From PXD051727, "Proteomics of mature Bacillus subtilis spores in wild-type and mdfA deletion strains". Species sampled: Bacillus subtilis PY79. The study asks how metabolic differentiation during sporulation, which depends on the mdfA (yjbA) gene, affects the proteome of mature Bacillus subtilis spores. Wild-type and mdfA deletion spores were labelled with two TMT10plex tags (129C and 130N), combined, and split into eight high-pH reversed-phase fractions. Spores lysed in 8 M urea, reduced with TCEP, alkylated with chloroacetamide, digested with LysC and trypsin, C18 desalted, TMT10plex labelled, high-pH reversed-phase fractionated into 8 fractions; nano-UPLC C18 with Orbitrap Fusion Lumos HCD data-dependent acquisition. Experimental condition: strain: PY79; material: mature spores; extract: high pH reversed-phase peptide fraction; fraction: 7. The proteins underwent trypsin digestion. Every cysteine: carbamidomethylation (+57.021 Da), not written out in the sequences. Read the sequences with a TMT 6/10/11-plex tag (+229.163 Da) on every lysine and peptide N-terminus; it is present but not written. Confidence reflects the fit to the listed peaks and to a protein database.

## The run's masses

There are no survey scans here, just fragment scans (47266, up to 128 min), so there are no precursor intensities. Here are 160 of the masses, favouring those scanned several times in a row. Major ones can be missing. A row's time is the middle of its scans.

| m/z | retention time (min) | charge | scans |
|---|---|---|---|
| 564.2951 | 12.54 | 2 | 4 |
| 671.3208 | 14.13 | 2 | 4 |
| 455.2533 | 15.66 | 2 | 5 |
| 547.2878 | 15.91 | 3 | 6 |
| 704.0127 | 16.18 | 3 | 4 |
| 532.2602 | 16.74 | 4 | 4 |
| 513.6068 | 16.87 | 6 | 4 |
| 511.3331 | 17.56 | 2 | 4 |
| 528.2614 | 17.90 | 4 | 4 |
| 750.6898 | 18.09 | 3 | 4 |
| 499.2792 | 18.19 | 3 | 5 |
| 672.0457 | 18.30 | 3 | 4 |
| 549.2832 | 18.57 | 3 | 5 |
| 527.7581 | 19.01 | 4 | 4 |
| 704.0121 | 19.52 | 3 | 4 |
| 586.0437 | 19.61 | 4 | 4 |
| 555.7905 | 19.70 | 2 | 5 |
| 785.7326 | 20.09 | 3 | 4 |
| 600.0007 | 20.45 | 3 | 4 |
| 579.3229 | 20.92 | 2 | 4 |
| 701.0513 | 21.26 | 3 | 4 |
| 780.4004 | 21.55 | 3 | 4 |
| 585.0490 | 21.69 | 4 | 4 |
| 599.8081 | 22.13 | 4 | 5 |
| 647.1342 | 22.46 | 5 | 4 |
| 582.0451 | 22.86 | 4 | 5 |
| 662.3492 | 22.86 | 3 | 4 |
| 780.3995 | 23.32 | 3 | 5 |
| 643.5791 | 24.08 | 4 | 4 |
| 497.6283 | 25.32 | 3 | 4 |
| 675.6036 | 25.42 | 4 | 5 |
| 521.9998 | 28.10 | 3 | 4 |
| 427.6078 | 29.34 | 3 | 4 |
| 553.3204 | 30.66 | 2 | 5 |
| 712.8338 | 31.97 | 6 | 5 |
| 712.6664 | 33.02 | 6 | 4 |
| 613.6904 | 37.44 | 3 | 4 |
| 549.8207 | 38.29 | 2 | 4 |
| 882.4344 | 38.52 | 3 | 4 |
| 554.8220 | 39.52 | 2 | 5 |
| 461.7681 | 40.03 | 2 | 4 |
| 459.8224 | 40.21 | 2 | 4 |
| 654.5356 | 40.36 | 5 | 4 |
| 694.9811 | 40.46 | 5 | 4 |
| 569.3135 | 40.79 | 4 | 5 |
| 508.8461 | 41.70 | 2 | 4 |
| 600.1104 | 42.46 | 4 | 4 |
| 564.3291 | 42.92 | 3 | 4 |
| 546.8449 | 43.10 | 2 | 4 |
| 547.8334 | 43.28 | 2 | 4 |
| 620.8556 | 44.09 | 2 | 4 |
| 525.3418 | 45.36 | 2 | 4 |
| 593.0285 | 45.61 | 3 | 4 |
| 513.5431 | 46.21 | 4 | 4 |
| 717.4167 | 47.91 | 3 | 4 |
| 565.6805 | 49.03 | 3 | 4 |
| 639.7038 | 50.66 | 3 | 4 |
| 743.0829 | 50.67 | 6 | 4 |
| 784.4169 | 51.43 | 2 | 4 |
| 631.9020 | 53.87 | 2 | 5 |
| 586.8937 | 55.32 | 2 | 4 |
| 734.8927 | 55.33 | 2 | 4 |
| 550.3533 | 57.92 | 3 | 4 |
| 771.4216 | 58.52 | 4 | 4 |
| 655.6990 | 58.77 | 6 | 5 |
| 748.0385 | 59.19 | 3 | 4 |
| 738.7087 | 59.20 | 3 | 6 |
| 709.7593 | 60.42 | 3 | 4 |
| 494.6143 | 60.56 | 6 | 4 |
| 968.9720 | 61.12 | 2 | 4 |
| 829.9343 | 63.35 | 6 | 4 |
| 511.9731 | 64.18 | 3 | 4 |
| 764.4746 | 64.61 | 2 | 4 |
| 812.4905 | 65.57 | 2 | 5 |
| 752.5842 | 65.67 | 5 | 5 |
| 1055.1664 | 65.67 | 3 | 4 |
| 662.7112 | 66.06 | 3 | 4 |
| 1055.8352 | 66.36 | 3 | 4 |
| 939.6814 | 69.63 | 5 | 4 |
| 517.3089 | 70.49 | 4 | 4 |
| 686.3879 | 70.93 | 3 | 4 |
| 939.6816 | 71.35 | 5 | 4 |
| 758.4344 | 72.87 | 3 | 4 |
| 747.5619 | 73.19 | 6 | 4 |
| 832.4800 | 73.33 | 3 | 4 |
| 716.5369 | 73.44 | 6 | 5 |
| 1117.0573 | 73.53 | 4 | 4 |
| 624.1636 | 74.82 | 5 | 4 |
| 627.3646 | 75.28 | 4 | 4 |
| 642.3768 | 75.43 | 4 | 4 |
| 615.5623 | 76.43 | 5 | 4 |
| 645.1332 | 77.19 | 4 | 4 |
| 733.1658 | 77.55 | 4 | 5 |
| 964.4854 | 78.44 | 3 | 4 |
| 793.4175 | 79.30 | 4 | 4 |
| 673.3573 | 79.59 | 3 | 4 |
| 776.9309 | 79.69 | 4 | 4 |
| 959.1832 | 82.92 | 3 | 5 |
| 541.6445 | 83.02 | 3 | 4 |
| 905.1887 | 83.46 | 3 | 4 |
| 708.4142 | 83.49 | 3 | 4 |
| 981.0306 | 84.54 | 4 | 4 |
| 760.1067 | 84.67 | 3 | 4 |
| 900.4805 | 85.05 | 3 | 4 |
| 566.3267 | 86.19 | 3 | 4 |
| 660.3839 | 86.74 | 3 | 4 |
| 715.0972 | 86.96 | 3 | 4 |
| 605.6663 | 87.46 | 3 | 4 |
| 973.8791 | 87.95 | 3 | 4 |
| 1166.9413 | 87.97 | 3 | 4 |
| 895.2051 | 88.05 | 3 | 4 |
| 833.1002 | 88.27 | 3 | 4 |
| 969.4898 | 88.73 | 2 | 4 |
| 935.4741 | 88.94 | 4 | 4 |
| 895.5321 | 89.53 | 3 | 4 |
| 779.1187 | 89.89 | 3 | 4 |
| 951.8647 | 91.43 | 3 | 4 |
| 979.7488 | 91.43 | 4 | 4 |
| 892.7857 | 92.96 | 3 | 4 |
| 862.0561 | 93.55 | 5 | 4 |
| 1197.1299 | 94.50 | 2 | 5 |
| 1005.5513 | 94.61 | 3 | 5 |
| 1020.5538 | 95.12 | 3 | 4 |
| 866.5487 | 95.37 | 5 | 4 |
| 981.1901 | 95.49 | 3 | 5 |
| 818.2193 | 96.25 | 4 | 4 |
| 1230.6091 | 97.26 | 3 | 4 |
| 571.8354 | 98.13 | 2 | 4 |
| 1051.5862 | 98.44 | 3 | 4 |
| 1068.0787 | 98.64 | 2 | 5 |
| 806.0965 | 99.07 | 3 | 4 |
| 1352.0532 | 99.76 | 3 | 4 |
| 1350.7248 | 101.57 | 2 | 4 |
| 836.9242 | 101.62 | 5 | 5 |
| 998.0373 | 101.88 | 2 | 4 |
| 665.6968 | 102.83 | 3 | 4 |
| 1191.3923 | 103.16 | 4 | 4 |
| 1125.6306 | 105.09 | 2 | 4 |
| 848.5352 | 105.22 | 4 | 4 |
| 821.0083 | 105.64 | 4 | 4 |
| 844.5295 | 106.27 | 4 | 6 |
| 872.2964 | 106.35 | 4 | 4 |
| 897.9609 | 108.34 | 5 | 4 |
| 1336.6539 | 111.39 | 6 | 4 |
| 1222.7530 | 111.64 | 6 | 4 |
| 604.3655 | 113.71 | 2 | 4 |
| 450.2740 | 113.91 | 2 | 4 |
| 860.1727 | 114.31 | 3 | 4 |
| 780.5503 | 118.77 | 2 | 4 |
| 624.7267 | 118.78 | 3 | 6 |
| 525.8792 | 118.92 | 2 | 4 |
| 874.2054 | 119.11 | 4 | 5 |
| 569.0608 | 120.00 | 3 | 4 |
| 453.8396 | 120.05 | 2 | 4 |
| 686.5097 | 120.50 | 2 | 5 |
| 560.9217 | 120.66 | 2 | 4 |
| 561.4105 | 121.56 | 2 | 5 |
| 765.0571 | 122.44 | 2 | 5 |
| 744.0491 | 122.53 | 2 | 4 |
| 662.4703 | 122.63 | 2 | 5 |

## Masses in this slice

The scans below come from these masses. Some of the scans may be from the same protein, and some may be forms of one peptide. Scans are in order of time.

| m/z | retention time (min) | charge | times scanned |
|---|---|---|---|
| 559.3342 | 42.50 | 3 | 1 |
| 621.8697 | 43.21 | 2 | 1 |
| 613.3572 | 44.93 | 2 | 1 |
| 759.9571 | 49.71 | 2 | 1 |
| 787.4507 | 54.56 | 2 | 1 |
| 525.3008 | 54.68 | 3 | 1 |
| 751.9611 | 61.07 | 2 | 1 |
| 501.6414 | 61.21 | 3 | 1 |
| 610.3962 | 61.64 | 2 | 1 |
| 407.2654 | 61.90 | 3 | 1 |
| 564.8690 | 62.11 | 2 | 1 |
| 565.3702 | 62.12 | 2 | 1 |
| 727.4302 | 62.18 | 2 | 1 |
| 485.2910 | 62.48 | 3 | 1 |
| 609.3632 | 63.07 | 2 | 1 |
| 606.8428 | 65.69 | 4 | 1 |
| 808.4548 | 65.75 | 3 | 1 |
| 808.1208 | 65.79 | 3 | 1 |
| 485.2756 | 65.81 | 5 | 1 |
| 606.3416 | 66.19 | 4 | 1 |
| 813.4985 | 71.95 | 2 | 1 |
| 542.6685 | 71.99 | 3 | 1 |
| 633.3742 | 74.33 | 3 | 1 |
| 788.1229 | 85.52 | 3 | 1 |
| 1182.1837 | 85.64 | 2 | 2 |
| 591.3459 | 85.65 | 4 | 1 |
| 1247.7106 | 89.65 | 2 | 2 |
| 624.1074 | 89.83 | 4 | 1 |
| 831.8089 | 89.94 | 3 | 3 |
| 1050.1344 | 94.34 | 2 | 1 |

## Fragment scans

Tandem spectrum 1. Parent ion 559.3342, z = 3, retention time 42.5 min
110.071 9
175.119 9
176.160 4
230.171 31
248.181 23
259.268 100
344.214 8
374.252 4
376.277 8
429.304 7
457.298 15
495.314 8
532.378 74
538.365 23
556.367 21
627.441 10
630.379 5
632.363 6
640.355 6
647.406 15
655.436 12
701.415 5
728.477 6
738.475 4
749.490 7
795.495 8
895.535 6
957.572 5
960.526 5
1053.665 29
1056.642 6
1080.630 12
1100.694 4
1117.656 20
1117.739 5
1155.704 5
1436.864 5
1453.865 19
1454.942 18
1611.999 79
Ion assignments: 175.119: y1, 230.171: whole tag, 344.214: b1, 429.304: a2, 457.298: b2, 532.378: y2, 556.367: b3, 627.441: a4, 630.379: y3-NH3, 647.406: y3, 655.436: b4, 701.415: y4-NH3, 738.475: b5-CH4SO, 795.495: b6-CH4SO, 957.572: y7-CH4SO, 1056.642: y8-CH4SO, 1080.630: b9-CH4SO, 1155.704: y9-CH4SO
Suggested sequence: NIVVM[+15.9949]GVAN[+0.9840]KR - high

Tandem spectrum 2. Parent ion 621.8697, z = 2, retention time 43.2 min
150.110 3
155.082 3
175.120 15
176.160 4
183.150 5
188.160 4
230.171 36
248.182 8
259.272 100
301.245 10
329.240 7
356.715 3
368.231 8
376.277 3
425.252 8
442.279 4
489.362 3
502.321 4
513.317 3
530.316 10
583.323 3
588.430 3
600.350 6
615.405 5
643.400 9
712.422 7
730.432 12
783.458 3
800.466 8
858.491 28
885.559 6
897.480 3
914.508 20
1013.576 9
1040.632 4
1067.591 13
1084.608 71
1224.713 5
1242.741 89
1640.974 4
Ion assignments: 175.120: y1, 230.171: whole tag, 301.245: a1, 329.240: b1, 368.231: y3-NH3, 425.252: y4-NH3, 442.279: y4, 502.321: a3, 513.317: y5, 530.316: b3, 583.323: y6-NH3, 600.350: y6, 615.405: a4, 643.400: b4, 712.422: b5-H2O, 730.432: b5, 783.458: b6-H2O, 800.466: y8, 858.491: b7, 897.480: y9-NH3, 914.508: y9, 1242.741: precursor
Suggested sequence: VNSISAGPIR - high

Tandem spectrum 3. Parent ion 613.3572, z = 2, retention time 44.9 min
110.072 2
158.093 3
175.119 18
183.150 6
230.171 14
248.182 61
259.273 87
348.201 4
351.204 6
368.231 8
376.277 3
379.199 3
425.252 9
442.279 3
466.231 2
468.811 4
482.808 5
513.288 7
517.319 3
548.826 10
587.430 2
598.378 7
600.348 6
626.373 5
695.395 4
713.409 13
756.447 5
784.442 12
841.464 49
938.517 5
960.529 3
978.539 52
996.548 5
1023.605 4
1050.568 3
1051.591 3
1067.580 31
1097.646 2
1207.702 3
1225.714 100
Relative to scan 2, the neutral mass is about 17.02 Da lighter. The peaks in common include scan 2's y1, y4 and y6. Moved by the same mass: that scan's b3 to 513.288, b4 to 626.373, b5 to 713.409, b7 to 841.464.
Ion assignments: 158.093: y1-NH3, 175.119: y1, 230.171: whole tag, 368.231: y3-NH3, 425.252: y4-NH3, 442.279: y4, 513.288: b3, 598.378: a4, 600.348: y6, 626.373: b4, 695.395: b5-H2O, 713.409: b5, 756.447: a6, 784.442: b6, 841.464: b7, 938.517: b8, 1225.714: precursor
Suggested sequence: VN[-17.0265]SISAGPIR - medium

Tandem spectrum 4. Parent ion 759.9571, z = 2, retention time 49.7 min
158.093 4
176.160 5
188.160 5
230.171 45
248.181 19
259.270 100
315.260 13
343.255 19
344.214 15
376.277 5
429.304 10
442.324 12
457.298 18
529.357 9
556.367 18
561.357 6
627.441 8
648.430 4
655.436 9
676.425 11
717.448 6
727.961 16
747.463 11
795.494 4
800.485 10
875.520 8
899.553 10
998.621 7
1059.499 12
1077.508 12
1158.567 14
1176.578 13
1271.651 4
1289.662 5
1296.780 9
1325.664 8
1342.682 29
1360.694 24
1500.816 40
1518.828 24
Compared with scan 1, the neutral mass is about 157.08 Da lighter. Shared peaks include that scan's b1, b2, b3 and b4.
Ion assignments: 230.171: whole tag, 344.214: b1, 376.277: y1, 429.304: a2, 457.298: b2, 556.367: b3, 561.357: y3, 627.441: a4, 655.436: b4, 717.448: y5, 727.961: precursor-CH4SO^2, 795.494: b6-CH4SO, 800.485: y6-CH4SO, 899.553: y7-CH4SO, 998.621: y8-CH4SO
Suggested sequence: NIVVM[+15.9949]GVANK - fairly high

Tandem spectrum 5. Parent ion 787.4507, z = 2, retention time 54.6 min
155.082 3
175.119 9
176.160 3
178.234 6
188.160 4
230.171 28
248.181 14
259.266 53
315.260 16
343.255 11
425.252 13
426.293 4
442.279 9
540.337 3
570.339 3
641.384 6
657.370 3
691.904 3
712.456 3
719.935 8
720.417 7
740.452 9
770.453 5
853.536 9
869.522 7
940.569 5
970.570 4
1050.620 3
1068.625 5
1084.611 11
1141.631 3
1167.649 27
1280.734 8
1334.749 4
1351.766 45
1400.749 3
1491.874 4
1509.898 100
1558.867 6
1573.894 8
Ion assignments: 175.119: y1, 230.171: whole tag, 315.260: a1, 343.255: b1, 425.252: y4-NH3, 426.293: b2-CH4SO, 442.279: y4, 540.337: b3-CH4SO, 570.339: y5, 641.384: b4-CH4SO, 657.370: y6, 740.452: b5-CH4SO, 770.453: y7, 853.536: b6-CH4SO, 869.522: y8, 940.569: b7-CH4SO, 970.570: y9, 1068.625: b8-CH4SO, 1084.611: y10, 1167.649: y11-CH4SO, 1573.894: precursor
Suggested sequence: LM[+15.9949]NTVLSQPGIR - high

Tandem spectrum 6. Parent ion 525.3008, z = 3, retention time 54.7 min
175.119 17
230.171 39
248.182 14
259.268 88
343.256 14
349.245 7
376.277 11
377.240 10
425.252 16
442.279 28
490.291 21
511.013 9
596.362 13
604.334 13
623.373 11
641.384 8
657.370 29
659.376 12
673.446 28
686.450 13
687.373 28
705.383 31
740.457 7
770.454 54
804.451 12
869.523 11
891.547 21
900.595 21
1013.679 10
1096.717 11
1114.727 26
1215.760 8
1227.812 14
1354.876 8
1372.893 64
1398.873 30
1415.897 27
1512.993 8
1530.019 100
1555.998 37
Same neutral mass as scan 5, at another charge and at about the same time. Shared peaks include scan 5's b1, y1, y4, y6, y7 and y8.
Ion assignments: 175.119: y1, 230.171: whole tag, 343.256: b1, 425.252: y4-NH3, 442.279: y4, 490.291: b2, 604.334: b3, 641.384: b4-CH4SO, 657.370: y6, 687.373: b4-H2O, 705.383: b4, 740.457: b5-CH4SO, 770.454: y7, 804.451: b5, 869.523: y8
Suggested sequence: LM[+15.9949]NTVLSQPGIR - high

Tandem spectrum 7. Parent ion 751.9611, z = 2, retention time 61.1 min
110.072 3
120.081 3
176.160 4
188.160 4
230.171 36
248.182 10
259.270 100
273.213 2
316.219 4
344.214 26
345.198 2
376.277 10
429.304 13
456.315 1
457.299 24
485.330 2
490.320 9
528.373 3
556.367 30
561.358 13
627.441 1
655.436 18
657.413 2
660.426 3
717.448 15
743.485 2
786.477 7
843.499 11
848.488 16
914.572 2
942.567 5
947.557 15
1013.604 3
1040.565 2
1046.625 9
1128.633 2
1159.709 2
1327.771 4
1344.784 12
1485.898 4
Compared with scan 4, the neutral mass is about 15.99 Da lighter. The peaks in common include scan 4's b1, b2, b3, b4, y1, y3 and y5.
Ion assignments: 230.171: whole tag, 316.219: a1, 344.214: b1, 376.277: y1, 429.304: a2, 457.299: b2, 490.320: y2, 528.373: a3, 556.367: b3, 561.358: y3, 627.441: a4, 655.436: b4, 660.426: y4, 717.448: y5, 786.477: b5, 843.499: b6, 848.488: y6, 914.572: a7, 942.567: b7, 947.557: y7, 1013.604: b8, 1046.625: y8, 1159.709: y9
Suggested sequence: NIVVMGVANK - high

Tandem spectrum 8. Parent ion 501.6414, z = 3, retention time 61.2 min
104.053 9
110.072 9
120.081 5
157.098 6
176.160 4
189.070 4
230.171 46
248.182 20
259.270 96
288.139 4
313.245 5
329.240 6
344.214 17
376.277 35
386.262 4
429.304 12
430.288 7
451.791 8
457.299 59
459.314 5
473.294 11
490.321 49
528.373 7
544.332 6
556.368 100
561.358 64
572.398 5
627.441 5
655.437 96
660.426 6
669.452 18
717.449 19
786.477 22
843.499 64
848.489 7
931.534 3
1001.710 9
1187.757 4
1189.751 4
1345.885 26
The same neutral mass as scan 7, in a different charge state and at about the same time. Recurring here: scan 7's b5, b6, y1, y2, y3, y4, y5 and y6.
Ion assignments: 104.053: M immonium, 157.098: int(GV), 189.070: int(MG), 230.171: whole tag, 288.139: int(VMG), 344.214: b1, 376.277: y1, 429.304: a2, 457.299: b2, 473.294: y2-NH3, 490.321: y2, 528.373: a3, 544.332: y3-NH3, 556.368: b3, 561.358: y3, 627.441: a4, 655.437: b4, 660.426: y4, 717.449: y5, 786.477: b5, 843.499: b6, 848.489: y6
Suggested sequence: NIVVMGVANK - high

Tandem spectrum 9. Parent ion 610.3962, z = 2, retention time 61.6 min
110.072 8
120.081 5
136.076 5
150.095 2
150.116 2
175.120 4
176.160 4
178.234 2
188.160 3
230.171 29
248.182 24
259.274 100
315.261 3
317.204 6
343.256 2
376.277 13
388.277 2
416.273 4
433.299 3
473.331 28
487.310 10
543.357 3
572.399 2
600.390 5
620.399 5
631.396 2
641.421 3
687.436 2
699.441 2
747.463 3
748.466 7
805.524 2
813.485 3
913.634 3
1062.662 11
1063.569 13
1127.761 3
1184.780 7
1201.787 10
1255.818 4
Ion assignments: 120.081: F immonium, 230.171: whole tag, 317.204: b1, 376.277: y1, 388.277: a2, 416.273: b2, 473.331: y2, 487.310: b3, 572.399: a4, 600.390: b4, 620.399: y3, 747.463: b5
Suggested sequence: SVAIFPK - high

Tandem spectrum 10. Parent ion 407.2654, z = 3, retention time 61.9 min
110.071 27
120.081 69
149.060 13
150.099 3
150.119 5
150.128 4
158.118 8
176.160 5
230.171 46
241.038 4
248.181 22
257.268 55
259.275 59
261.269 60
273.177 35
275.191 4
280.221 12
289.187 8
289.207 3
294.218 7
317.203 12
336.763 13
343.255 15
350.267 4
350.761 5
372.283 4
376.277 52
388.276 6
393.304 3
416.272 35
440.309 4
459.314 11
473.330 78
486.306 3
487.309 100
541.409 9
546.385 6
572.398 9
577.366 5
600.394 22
Same neutral mass as scan 9, in a different charge state and at about the same time. Recurring here: scan 9's b1, b2, b3, b4, y1 and y2.
Ion assignments: 120.081: F immonium, 230.171: whole tag, 289.207: a1, 317.203: b1, 376.277: y1, 388.276: a2, 416.272: b2, 459.314: a3, 473.330: y2, 487.309: b3, 572.398: a4, 600.394: b4
Suggested sequence: SVAIFPK - high

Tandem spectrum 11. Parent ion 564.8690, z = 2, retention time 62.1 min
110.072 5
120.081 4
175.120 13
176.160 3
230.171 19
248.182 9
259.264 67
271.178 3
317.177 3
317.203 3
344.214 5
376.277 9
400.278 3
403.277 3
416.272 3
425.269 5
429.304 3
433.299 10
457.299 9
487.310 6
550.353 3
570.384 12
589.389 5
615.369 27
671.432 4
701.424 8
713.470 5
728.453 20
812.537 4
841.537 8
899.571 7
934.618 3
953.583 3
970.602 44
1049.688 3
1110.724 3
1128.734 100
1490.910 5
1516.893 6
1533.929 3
Ion assignments: 175.120: y1, 230.171: whole tag, 271.178: y2-NH3, 317.203: b1, 416.272: b2, 487.310: b3, 615.369: b4, 713.470: y6, 728.453: b5, 812.537: y7, 841.537: b6, 1128.734: precursor
Suggested sequence: SVAQIILR - high

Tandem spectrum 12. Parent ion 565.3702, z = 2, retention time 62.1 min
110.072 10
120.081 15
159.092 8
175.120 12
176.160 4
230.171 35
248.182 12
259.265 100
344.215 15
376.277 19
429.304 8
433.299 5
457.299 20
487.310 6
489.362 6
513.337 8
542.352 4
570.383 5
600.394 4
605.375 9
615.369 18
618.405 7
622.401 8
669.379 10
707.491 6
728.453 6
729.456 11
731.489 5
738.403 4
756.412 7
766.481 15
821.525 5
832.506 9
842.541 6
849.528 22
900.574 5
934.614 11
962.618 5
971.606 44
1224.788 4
Ion assignments: 175.120: y1, 230.171: whole tag, 487.310: b3, 615.369: b4, 728.453: b5, 729.456: b5 M+1
Suggested sequence: SVAQIILR isolated at M+1 - medium

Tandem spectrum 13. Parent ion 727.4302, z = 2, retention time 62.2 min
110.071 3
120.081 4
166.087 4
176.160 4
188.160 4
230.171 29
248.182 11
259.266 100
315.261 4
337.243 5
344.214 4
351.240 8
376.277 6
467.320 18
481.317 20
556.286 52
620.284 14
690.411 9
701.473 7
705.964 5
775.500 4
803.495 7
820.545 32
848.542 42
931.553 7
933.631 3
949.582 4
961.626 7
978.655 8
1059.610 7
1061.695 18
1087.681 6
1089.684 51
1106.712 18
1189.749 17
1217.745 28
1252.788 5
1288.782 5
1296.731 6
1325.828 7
Ion assignments: 120.081: F immonium, 166.087: y1, 230.171: whole tag, 344.214: b1, 481.317: b4^2, 701.473: b2, 820.545: a3, 848.542: b3, 933.631: a4, 961.626: b4, 1061.695: a5, 1089.684: b5, 1189.749: a6, 1217.745: b6, 1288.782: b7
Suggested sequence: NKFIQQAF - high

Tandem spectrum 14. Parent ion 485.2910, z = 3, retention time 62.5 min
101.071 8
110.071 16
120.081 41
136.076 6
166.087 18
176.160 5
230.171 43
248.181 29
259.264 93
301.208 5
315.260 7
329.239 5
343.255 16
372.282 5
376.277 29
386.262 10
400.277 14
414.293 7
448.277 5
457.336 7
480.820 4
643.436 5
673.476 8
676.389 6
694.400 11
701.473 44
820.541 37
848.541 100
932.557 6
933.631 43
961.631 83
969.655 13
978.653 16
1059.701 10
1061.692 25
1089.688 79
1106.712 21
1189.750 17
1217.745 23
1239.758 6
The same neutral mass as scan 13, in a different charge state and at about the same time. Shared peaks include that scan's b2, b3, b4, b5, b6 and y1.
Ion assignments: 101.071: Q immonium, 120.081: F immonium, 166.087: y1, 230.171: whole tag, 673.476: a2, 701.473: b2, 820.541: a3, 848.541: b3, 933.631: a4, 961.631: b4, 1061.692: a5, 1089.688: b5, 1189.750: a6, 1217.745: b6
Suggested sequence: NKFIQQAF - fairly high

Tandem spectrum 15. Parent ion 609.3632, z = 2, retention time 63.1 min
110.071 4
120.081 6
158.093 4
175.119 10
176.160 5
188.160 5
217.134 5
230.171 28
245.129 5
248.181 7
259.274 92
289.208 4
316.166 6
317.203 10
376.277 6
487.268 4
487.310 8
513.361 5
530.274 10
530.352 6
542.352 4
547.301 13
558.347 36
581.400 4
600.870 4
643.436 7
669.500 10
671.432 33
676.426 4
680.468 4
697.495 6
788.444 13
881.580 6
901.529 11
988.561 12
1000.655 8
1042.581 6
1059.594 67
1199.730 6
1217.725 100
Ion assignments: 120.081: F immonium, 158.093: y1-NH3, 175.119: y1, 230.171: whole tag, 289.208: a1, 316.166: int(PFA), 317.203: b1, 487.310: b3, 530.274: y5-NH3, 530.352: a4, 547.301: y5, 558.347: b4, 643.436: a5, 671.432: b5, 788.444: y8, 901.529: y9, 1217.725: precursor
Suggested sequence: SLGAIPFAGR - high

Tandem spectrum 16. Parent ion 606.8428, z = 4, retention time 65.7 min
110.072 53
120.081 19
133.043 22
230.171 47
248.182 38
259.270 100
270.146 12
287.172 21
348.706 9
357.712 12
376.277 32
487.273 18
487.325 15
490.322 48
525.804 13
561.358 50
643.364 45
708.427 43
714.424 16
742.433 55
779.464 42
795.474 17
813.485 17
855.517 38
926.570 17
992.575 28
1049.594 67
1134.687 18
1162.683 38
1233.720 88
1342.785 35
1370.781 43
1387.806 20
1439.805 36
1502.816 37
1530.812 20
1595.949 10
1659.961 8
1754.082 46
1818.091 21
Ion assignments: 110.072: H immonium, 120.081: F immonium, 133.043: C(cam) immonium, 230.171: whole tag, 376.277: y1, 487.273: b2, 490.322: y2, 561.358: y3, 643.364: b4, 708.427: y4, 742.433: b5, 779.464: y5, 855.517: b6, 992.575: b7, 1049.594: b8, 1134.687: a9, 1162.683: b9, 1233.720: b10, 1342.785: a11, 1370.781: b11, 1502.816: a12, 1530.812: b12
Suggested sequence: EQVGVIHGIAHCIAFANK isolated at M+2 - high

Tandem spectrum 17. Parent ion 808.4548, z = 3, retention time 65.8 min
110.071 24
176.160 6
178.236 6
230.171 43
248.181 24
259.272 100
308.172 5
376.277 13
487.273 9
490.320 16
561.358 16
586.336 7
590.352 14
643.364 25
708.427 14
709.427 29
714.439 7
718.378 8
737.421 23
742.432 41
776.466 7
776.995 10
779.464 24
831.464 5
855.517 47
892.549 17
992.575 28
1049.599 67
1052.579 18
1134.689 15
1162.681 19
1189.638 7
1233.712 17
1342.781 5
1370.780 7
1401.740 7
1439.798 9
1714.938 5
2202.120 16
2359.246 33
Ion assignments: 110.071: H immonium, 230.171: whole tag, 308.172: int(IHG), 376.277: y1, 487.273: b2, 490.320: y2, 561.358: y3, 586.336: b3, 643.364: b4, 708.427: y4, 709.427: y4 M+1, 714.439: a5, 742.432: b5, 779.464: y5, 855.517: b6, 892.549: y6, 992.575: b7, 1049.599: b8, 1052.579: y7, 1134.689: a9, 1162.681: b9, 1189.638: y8, 1233.712: b10, 1342.781: a11, 1370.780: b11, 1714.938: b14
Suggested sequence: EQVGVIHGIAHCIAFANK isolated at M+1 - high

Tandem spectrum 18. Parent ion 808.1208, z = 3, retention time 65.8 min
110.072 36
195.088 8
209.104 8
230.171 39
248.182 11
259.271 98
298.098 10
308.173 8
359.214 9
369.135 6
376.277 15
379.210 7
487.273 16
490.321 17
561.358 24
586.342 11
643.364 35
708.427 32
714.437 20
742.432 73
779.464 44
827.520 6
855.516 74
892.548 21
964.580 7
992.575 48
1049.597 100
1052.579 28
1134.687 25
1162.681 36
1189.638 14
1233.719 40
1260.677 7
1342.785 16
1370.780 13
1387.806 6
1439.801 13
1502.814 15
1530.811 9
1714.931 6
Ion assignments: 110.072: H immonium, 195.088: int(HG), 209.104: int(AH), 230.171: whole tag, 298.098: int(HC), 308.173: int(IHG), 359.214: b1, 369.135: int(AHC), 376.277: y1, 379.210: int(HGIA), 487.273: b2, 490.321: y2, 561.358: y3, 586.342: b3, 643.364: b4, 708.427: y4, 714.437: a5, 742.432: b5, 779.464: y5, 827.520: a6, 855.516: b6, 892.548: y6, 964.580: a7, 992.575: b7, 1049.597: b8, 1052.579: y7, 1134.687: a9, 1162.681: b9, 1189.638: y8, 1233.719: b10, 1260.677: y9, 1342.785: a11, 1370.780: b11, 1502.814: a12, 1530.811: b12, 1714.931: b14
Suggested sequence: EQVGVIHGIAHCIAFANK - high

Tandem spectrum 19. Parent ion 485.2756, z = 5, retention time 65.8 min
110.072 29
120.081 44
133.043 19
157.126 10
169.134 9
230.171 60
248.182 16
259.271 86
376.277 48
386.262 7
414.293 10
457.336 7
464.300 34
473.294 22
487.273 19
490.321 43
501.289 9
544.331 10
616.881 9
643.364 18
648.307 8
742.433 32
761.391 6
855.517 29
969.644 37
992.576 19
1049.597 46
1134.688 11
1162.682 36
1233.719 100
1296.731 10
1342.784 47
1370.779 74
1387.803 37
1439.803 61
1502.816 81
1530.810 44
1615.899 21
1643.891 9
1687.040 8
Same neutral mass as scan 18, in a different charge state and at about the same time. Recurring here: that scan's b7, b8, b9, b10, b11, b12, y1 and y2.
Ion assignments: 110.072: H immonium, 120.081: F immonium, 133.043: C(cam) immonium, 230.171: whole tag, 376.277: y1, 473.294: y2-NH3, 487.273: b2, 490.321: y2, 544.331: y3-NH3, 643.364: b4, 742.433: b5, 855.517: b6, 992.576: b7, 1049.597: b8, 1134.688: a9, 1162.682: b9, 1233.719: b10, 1342.784: a11, 1370.779: b11, 1502.816: a12, 1530.810: b12, 1615.899: a13, 1643.891: b13
Suggested sequence: EQVGVIHGIAHCIAFANK - high

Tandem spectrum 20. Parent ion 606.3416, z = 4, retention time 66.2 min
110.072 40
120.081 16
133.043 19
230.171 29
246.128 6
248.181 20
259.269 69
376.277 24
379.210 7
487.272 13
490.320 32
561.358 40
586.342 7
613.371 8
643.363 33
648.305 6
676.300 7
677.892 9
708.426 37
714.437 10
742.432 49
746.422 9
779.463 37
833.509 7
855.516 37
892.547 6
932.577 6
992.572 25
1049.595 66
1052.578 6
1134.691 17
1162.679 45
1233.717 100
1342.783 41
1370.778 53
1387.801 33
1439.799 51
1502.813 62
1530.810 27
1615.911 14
Same neutral mass as scan 18, at another charge and at about the same time. Recurring here: scan 18's b12, y1, y2, y3, y4, y5, y6 and y7.
Ion assignments: 110.072: H immonium, 120.081: F immonium, 133.043: C(cam) immonium, 230.171: whole tag, 376.277: y1, 379.210: int(HGIA), 487.272: b2, 490.320: y2, 561.358: y3, 586.342: b3, 643.363: b4, 708.426: y4, 714.437: a5, 742.432: b5, 779.463: y5, 855.516: b6, 892.547: y6, 992.572: b7, 1049.595: b8, 1052.578: y7, 1134.691: a9, 1162.679: b9, 1233.717: b10, 1342.783: a11, 1370.778: b11, 1502.813: a12, 1530.810: b12
Suggested sequence: EQVGVIHGIAHCIAFANK - high

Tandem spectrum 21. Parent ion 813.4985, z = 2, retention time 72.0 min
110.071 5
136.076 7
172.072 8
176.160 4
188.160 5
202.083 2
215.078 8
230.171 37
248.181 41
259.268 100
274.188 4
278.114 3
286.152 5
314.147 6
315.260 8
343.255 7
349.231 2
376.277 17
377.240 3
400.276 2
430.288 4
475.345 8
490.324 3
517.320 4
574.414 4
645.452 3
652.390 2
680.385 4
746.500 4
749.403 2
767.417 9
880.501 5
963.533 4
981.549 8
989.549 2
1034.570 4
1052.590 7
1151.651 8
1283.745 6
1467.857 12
Ion assignments: 136.076: Y immonium, 230.171: whole tag, 315.260: a1, 343.255: b1, 376.277: y1, 430.288: b2, 475.345: y2, 517.320: b3, 574.414: y3, 645.452: y4, 652.390: a4, 680.385: b4, 746.500: y5, 749.403: b5-H2O, 767.417: b5, 880.501: b6, 963.533: b7-H2O, 981.549: b7, 1034.570: b8-H2O, 1052.590: b8, 1151.651: b9, 1283.745: y10
Suggested sequence: ISSYSLTAVVK - high

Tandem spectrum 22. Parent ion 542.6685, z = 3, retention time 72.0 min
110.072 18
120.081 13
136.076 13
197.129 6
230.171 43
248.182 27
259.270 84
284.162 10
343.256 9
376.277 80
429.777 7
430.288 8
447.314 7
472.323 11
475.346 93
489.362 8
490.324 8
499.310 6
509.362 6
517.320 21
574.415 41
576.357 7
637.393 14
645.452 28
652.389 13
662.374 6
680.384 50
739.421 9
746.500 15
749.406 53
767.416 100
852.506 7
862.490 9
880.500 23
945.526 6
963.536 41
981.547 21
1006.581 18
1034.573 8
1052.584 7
The same neutral mass as scan 21, in a different charge state and at about the same time. Recurring here: that scan's b6, b7, b8, y1, y2, y3, y4 and y5.
Ion assignments: 136.076: Y immonium, 230.171: whole tag, 343.256: b1, 376.277: y1, 430.288: b2, 475.346: y2, 499.310: b3-H2O, 517.320: b3, 574.415: y3, 645.452: y4, 652.389: a4, 662.374: b4-H2O, 680.384: b4, 739.421: a5, 746.500: y5, 749.406: b5-H2O, 767.416: b5, 852.506: a6, 862.490: b6-H2O, 880.500: b6, 963.536: b7-H2O, 981.547: b7, 1034.573: b8-H2O, 1052.584: b8
Suggested sequence: ISSYSLTAVVK - high

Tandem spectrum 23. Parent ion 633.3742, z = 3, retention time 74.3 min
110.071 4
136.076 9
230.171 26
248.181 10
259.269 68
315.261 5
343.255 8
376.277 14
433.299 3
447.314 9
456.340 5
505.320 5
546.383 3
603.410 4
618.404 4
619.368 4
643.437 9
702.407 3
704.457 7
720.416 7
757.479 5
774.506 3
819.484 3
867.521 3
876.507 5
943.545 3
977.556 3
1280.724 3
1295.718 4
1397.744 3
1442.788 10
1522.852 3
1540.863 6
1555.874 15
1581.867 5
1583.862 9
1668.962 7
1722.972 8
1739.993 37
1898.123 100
Ion assignments: 136.076: Y immonium, 230.171: whole tag, 315.261: a1, 343.255: b1, 376.277: y1, 456.340: b2, 505.320: y2, 603.410: b3, 618.404: y3, 704.457: b4, 757.479: y4-NH3, 774.506: y4, 867.521: b5, 943.545: y6-NH3, 1280.724: b9, 1295.718: y9, 1442.788: y10, 1522.852: b11, 1555.874: y11, 1898.123: precursor
Suggested sequence: LIFTYAGERLEK - high

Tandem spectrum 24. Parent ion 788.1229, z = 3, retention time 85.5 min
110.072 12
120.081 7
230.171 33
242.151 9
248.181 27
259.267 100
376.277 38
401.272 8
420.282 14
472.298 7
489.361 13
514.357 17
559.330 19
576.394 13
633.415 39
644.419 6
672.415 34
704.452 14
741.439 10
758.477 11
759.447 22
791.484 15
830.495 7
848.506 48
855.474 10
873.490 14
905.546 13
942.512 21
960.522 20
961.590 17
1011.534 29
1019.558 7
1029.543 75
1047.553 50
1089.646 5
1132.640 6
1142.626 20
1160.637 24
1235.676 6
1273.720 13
Ion assignments: 230.171: whole tag, 242.151: int(LQ), 376.277: y1, 472.298: b2, 489.361: y2, 559.330: b3, 576.394: y3, 633.415: y4, 644.419: a4, 672.415: b4, 704.452: y5, 741.439: b5-H2O, 759.447: b5, 791.484: y6, 830.495: y7-H2O, 848.506: y7, 855.474: b6-H2O, 873.490: b6, 942.512: b7-H2O, 960.522: b7, 961.590: y8, 1019.558: a8, 1029.543: b8-H2O, 1047.553: b8, 1089.646: y9, 1132.640: a9, 1142.626: b9-H2O, 1160.637: b9, 1273.720: b10
Suggested sequence: LESISNSSILQIGSAGSIK - high

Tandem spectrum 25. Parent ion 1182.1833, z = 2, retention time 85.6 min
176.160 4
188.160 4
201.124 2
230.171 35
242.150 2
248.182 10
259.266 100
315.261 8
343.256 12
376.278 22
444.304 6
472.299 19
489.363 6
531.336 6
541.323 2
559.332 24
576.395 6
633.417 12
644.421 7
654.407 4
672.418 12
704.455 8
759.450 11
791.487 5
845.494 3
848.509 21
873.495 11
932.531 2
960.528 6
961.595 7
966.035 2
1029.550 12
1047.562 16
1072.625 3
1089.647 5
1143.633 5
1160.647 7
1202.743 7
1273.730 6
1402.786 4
Ion assignments: 201.124: int(SI), 230.171: whole tag, 242.150: int(LQ), 315.261: a1, 343.256: b1, 376.278: y1, 444.304: a2, 472.299: b2, 489.363: y2, 531.336: a3, 541.323: b3-H2O, 559.332: b3, 576.395: y3, 633.417: y4, 644.421: a4, 654.407: b4-H2O, 672.418: b4, 704.455: y5, 759.450: b5, 791.487: y6, 845.494: a6, 848.509: y7, 873.495: b6, 932.531: a7, 960.528: b7, 961.595: y8, 1029.550: b8-H2O, 1047.562: b8, 1072.625: y9-NH3, 1089.647: y9, 1160.647: b9, 1202.743: y10, 1273.730: b10
Suggested sequence: LESISNSSILQIGSAGSIK isolated at M+1 - high

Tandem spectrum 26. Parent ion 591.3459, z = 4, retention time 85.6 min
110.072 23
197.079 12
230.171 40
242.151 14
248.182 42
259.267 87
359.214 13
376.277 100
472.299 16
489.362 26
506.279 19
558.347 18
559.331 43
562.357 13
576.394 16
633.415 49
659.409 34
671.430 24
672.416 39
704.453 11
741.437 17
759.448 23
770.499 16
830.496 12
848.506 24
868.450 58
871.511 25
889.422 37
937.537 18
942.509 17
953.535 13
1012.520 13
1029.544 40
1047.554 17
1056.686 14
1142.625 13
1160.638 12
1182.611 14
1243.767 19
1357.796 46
Same neutral mass as scan 24, at another charge and at about the same time. Recurring here: that scan's b8, b9, y1, y2, y3, y4, y5 and y7.
Ion assignments: 230.171: whole tag, 242.151: int(LQ), 376.277: y1, 472.299: b2, 489.362: y2, 559.331: b3, 576.394: y3, 633.415: y4, 672.416: b4, 704.453: y5, 741.437: b5-H2O, 759.448: b5, 830.496: y7-H2O, 848.506: y7, 937.537: y17-NH3^2, 942.509: b7-H2O, 1029.544: b8-H2O, 1047.554: b8, 1142.625: b9-H2O, 1160.638: b9
Suggested sequence: LESISNSSILQIGSAGSIK - high

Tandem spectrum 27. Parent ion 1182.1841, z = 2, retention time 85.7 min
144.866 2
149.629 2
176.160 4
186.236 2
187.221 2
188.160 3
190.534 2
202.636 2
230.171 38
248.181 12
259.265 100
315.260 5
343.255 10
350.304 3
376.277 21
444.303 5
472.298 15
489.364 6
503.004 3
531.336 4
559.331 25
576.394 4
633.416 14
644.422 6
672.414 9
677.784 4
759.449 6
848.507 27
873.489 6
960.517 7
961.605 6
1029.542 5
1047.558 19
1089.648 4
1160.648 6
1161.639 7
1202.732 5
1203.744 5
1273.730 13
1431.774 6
Ion assignments: 230.171: whole tag, 315.260: a1, 343.255: b1, 376.277: y1, 444.303: a2, 472.298: b2, 489.364: y2, 531.336: a3, 559.331: b3, 576.394: y3, 633.416: y4, 644.422: a4, 672.414: b4, 759.449: b5, 848.507: y7, 873.489: b6, 960.517: b7, 961.605: y8, 1029.542: b8-H2O, 1047.558: b8, 1089.648: y9, 1160.648: b9, 1202.732: y10, 1203.744: y10 M+1, 1273.730: b10
Suggested sequence: LESISNSSILQIGSAGSIK isolated at M+1 - high

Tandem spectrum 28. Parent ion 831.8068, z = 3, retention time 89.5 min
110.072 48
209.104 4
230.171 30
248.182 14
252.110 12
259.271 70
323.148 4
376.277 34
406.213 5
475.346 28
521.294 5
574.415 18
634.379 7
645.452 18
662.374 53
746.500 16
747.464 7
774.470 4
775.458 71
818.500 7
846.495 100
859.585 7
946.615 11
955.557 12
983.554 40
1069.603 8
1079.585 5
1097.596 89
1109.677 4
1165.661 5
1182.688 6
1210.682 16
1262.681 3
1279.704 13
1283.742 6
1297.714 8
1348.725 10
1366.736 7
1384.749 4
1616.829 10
Against scan 22, the neutral mass is about 867.41 Da heavier. The peaks in common include that scan's y1, y2, y3, y4 and y5. Moved by the same mass: that scan's b1 to 1210.682 (b9 here), b2 to 1297.714 (b10 here), b3 to 1384.749 (b11 here).
Ion assignments: 110.072: H immonium, 209.104: int(AH), 230.171: whole tag, 252.110: int(HN), 323.148: int(AHN), 376.277: y1, 475.346: y2, 521.294: a3, 574.415: y3, 634.379: a4, 645.452: y4, 662.374: b4, 746.500: y5, 747.464: a5, 775.458: b5, 818.500: a6, 846.495: b6, 859.585: y6, 946.615: y7, 955.557: a7, 983.554: b7, 1069.603: a8, 1079.585: b8-H2O, 1097.596: b8, 1109.677: y8, 1182.688: a9, 1210.682: b9, 1279.704: b10-H2O, 1283.742: y10, 1297.714: b10, 1366.736: b11-H2O, 1384.749: b11, 1616.829: b13-H2O
Suggested sequence: DGFLLAHNISSYSLTAVVK - high

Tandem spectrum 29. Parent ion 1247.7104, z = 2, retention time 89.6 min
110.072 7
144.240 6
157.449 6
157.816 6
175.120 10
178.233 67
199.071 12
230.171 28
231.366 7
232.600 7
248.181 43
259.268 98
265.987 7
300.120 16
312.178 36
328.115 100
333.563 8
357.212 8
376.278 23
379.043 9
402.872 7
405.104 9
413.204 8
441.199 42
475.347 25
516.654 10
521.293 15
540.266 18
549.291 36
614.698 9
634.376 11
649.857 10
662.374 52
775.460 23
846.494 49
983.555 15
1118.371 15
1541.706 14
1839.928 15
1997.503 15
Ion assignments: 110.072: H immonium, 230.171: whole tag, 376.278: y1, 475.347: y2, 521.293: a3, 549.291: b3, 634.376: a4, 662.374: b4, 775.460: b5, 846.494: b6, 983.555: b7
Suggested sequence: DGFLLAHNISSYSLTAVVK isolated at M+1 - fairly high

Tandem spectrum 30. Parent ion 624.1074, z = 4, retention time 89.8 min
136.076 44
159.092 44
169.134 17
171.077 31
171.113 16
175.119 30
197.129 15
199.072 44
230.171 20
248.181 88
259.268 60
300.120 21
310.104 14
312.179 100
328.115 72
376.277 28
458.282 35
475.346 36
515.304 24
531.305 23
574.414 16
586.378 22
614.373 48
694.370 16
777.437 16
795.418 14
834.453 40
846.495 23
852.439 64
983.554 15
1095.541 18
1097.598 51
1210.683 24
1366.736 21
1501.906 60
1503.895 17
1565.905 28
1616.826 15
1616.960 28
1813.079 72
Same neutral mass as scan 28, at another charge and at about the same time. The peaks in common include scan 28's b6, b7, b8, b9, y1, y2 and y3.
Ion assignments: 136.076: Y immonium, 230.171: whole tag, 376.277: y1, 475.346: y2, 574.414: y3, 846.495: b6, 983.554: b7, 1097.598: b8, 1210.683: b9, 1366.736: b11-H2O, 1616.826: b13-H2O
Suggested sequence: DGFLLAHNISSYSLTAVVK - fairly high

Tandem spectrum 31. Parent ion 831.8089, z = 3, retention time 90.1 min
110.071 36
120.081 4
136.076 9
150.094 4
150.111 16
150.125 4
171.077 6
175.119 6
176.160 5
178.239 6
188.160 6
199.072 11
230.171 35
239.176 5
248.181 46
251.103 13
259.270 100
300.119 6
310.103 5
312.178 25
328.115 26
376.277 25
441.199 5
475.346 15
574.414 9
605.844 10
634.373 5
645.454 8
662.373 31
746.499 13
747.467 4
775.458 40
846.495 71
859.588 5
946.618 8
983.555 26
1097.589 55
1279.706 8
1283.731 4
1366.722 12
Same neutral mass as scan 30, at another charge and at about the same time. Recurring here: that scan's b6, b7, b8, y1, y2 and y3.
Ion assignments: 110.071: H immonium, 120.081: F immonium, 136.076: Y immonium, 230.171: whole tag, 251.103: int(SY), 376.277: y1, 475.346: y2, 574.414: y3, 605.844: b9^2, 645.454: y4, 662.373: b4, 746.499: y5, 747.467: a5, 775.458: b5, 846.495: b6, 859.588: y6, 946.618: y7, 983.555: b7, 1097.589: b8, 1279.706: b10-H2O
Suggested sequence: DGFLLAHNISSYSLTAVVK - high

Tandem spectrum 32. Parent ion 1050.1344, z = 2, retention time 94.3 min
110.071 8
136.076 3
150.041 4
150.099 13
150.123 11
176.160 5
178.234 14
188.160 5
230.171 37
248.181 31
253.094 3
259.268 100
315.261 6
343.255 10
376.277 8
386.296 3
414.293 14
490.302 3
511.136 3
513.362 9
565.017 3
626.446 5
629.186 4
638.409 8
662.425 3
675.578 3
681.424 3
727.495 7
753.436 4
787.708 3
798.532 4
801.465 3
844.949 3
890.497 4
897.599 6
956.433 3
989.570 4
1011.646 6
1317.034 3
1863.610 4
Ion assignments: 110.071: H immonium, 136.076: Y immonium, 230.171: whole tag, 315.261: a1, 343.255: b1, 376.277: y1, 386.296: a2, 414.293: b2, 513.362: b3, 626.446: b4, 638.409: y3, 727.495: b5, 753.436: y4, 798.532: b6, 890.497: y5, 897.599: b7, 989.570: y6, 1011.646: b8
Suggested sequence: LAVLTAVNVVHDYVK - high

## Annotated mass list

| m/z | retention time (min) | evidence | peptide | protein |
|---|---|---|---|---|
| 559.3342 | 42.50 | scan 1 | NIVVM[+15.9949]GVAN[+0.9840]KR | fabI |
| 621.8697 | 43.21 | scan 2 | VNSISAGPIR | fabI |
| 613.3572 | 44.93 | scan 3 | VN[-17.0265]SISAGPIR (uncertain) | fabI, if the peptide is right |
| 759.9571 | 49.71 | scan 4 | NIVVM[+15.9949]GVANK | fabI |
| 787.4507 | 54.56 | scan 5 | LM[+15.9949]NTVLSQPGIR | yqgO |
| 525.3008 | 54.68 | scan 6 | LM[+15.9949]NTVLSQPGIR | yqgO |
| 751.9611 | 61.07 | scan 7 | NIVVMGVANK | fabI |
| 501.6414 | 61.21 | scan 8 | NIVVMGVANK | fabI |
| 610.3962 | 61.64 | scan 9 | SVAIFPK | glgD |
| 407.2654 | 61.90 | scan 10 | SVAIFPK | glgD |
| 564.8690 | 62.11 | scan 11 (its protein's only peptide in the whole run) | SVAQIILR | ytbE (rests on one peptide) |
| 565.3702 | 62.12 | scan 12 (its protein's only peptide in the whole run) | SVAQIILR isolated at M+1 (uncertain) | ytbE, if the peptide is right (rests on one peptide) |
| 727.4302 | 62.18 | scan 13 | NKFIQQAF | yqgO |
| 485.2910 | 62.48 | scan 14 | NKFIQQAF | yqgO |
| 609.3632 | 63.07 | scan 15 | SLGAIPFAGR | glgD |
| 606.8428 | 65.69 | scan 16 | EQVGVIHGIAHCIAFANK isolated at M+2 | fabI |
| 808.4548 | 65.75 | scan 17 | EQVGVIHGIAHCIAFANK isolated at M+1 | fabI |
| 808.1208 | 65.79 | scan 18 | EQVGVIHGIAHCIAFANK | fabI |
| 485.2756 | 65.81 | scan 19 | EQVGVIHGIAHCIAFANK | fabI |
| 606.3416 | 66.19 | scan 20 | EQVGVIHGIAHCIAFANK | fabI |
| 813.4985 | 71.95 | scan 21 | ISSYSLTAVVK | fabI |
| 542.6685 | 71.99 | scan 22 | ISSYSLTAVVK | fabI |
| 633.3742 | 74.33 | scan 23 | LIFTYAGERLEK | fabI |
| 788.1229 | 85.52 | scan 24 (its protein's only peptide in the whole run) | LESISNSSILQIGSAGSIK | gerPB (rests on one peptide) |
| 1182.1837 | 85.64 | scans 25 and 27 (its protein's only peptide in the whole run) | LESISNSSILQIGSAGSIK isolated at M+1 | gerPB (rests on one peptide) |
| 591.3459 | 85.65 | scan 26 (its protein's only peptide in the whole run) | LESISNSSILQIGSAGSIK | gerPB (rests on one peptide) |
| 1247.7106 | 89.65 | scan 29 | DGFLLAHNISSYSLTAVVK isolated at M+1 | fabI |
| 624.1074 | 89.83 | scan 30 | DGFLLAHNISSYSLTAVVK | fabI |
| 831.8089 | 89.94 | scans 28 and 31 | DGFLLAHNISSYSLTAVVK | fabI |
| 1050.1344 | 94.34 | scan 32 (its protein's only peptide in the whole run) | LAVLTAVNVVHDYVK | zapA (rests on one peptide) |

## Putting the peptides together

- Scans 1, 2, 4, 7, 8, 16, 17, 18, 19, 20, 21, 22, 23, 28, 29, 30 and 31: 7 peptides of Enoyl-[acyl-carrier-protein] reductase [NADH] FabI (fabI, P54616). These scans cover residues 9-19, 36-47, 83-100, 113-131 and 186-195 of its 258 residues. Scan 3 may belong here too.
- Scans 5, 6, 13 and 14: 2 peptides of Uncharacterized protein YqgO (yqgO, P54492). These scans cover residues 24-35 and 50-57 of its 57 residues.
- Scans 9, 10 and 15: 2 peptides of Glycogen biosynthesis protein GlgD (glgD, P39124). These scans cover residues 27-36 and 54-60 of its 343 residues.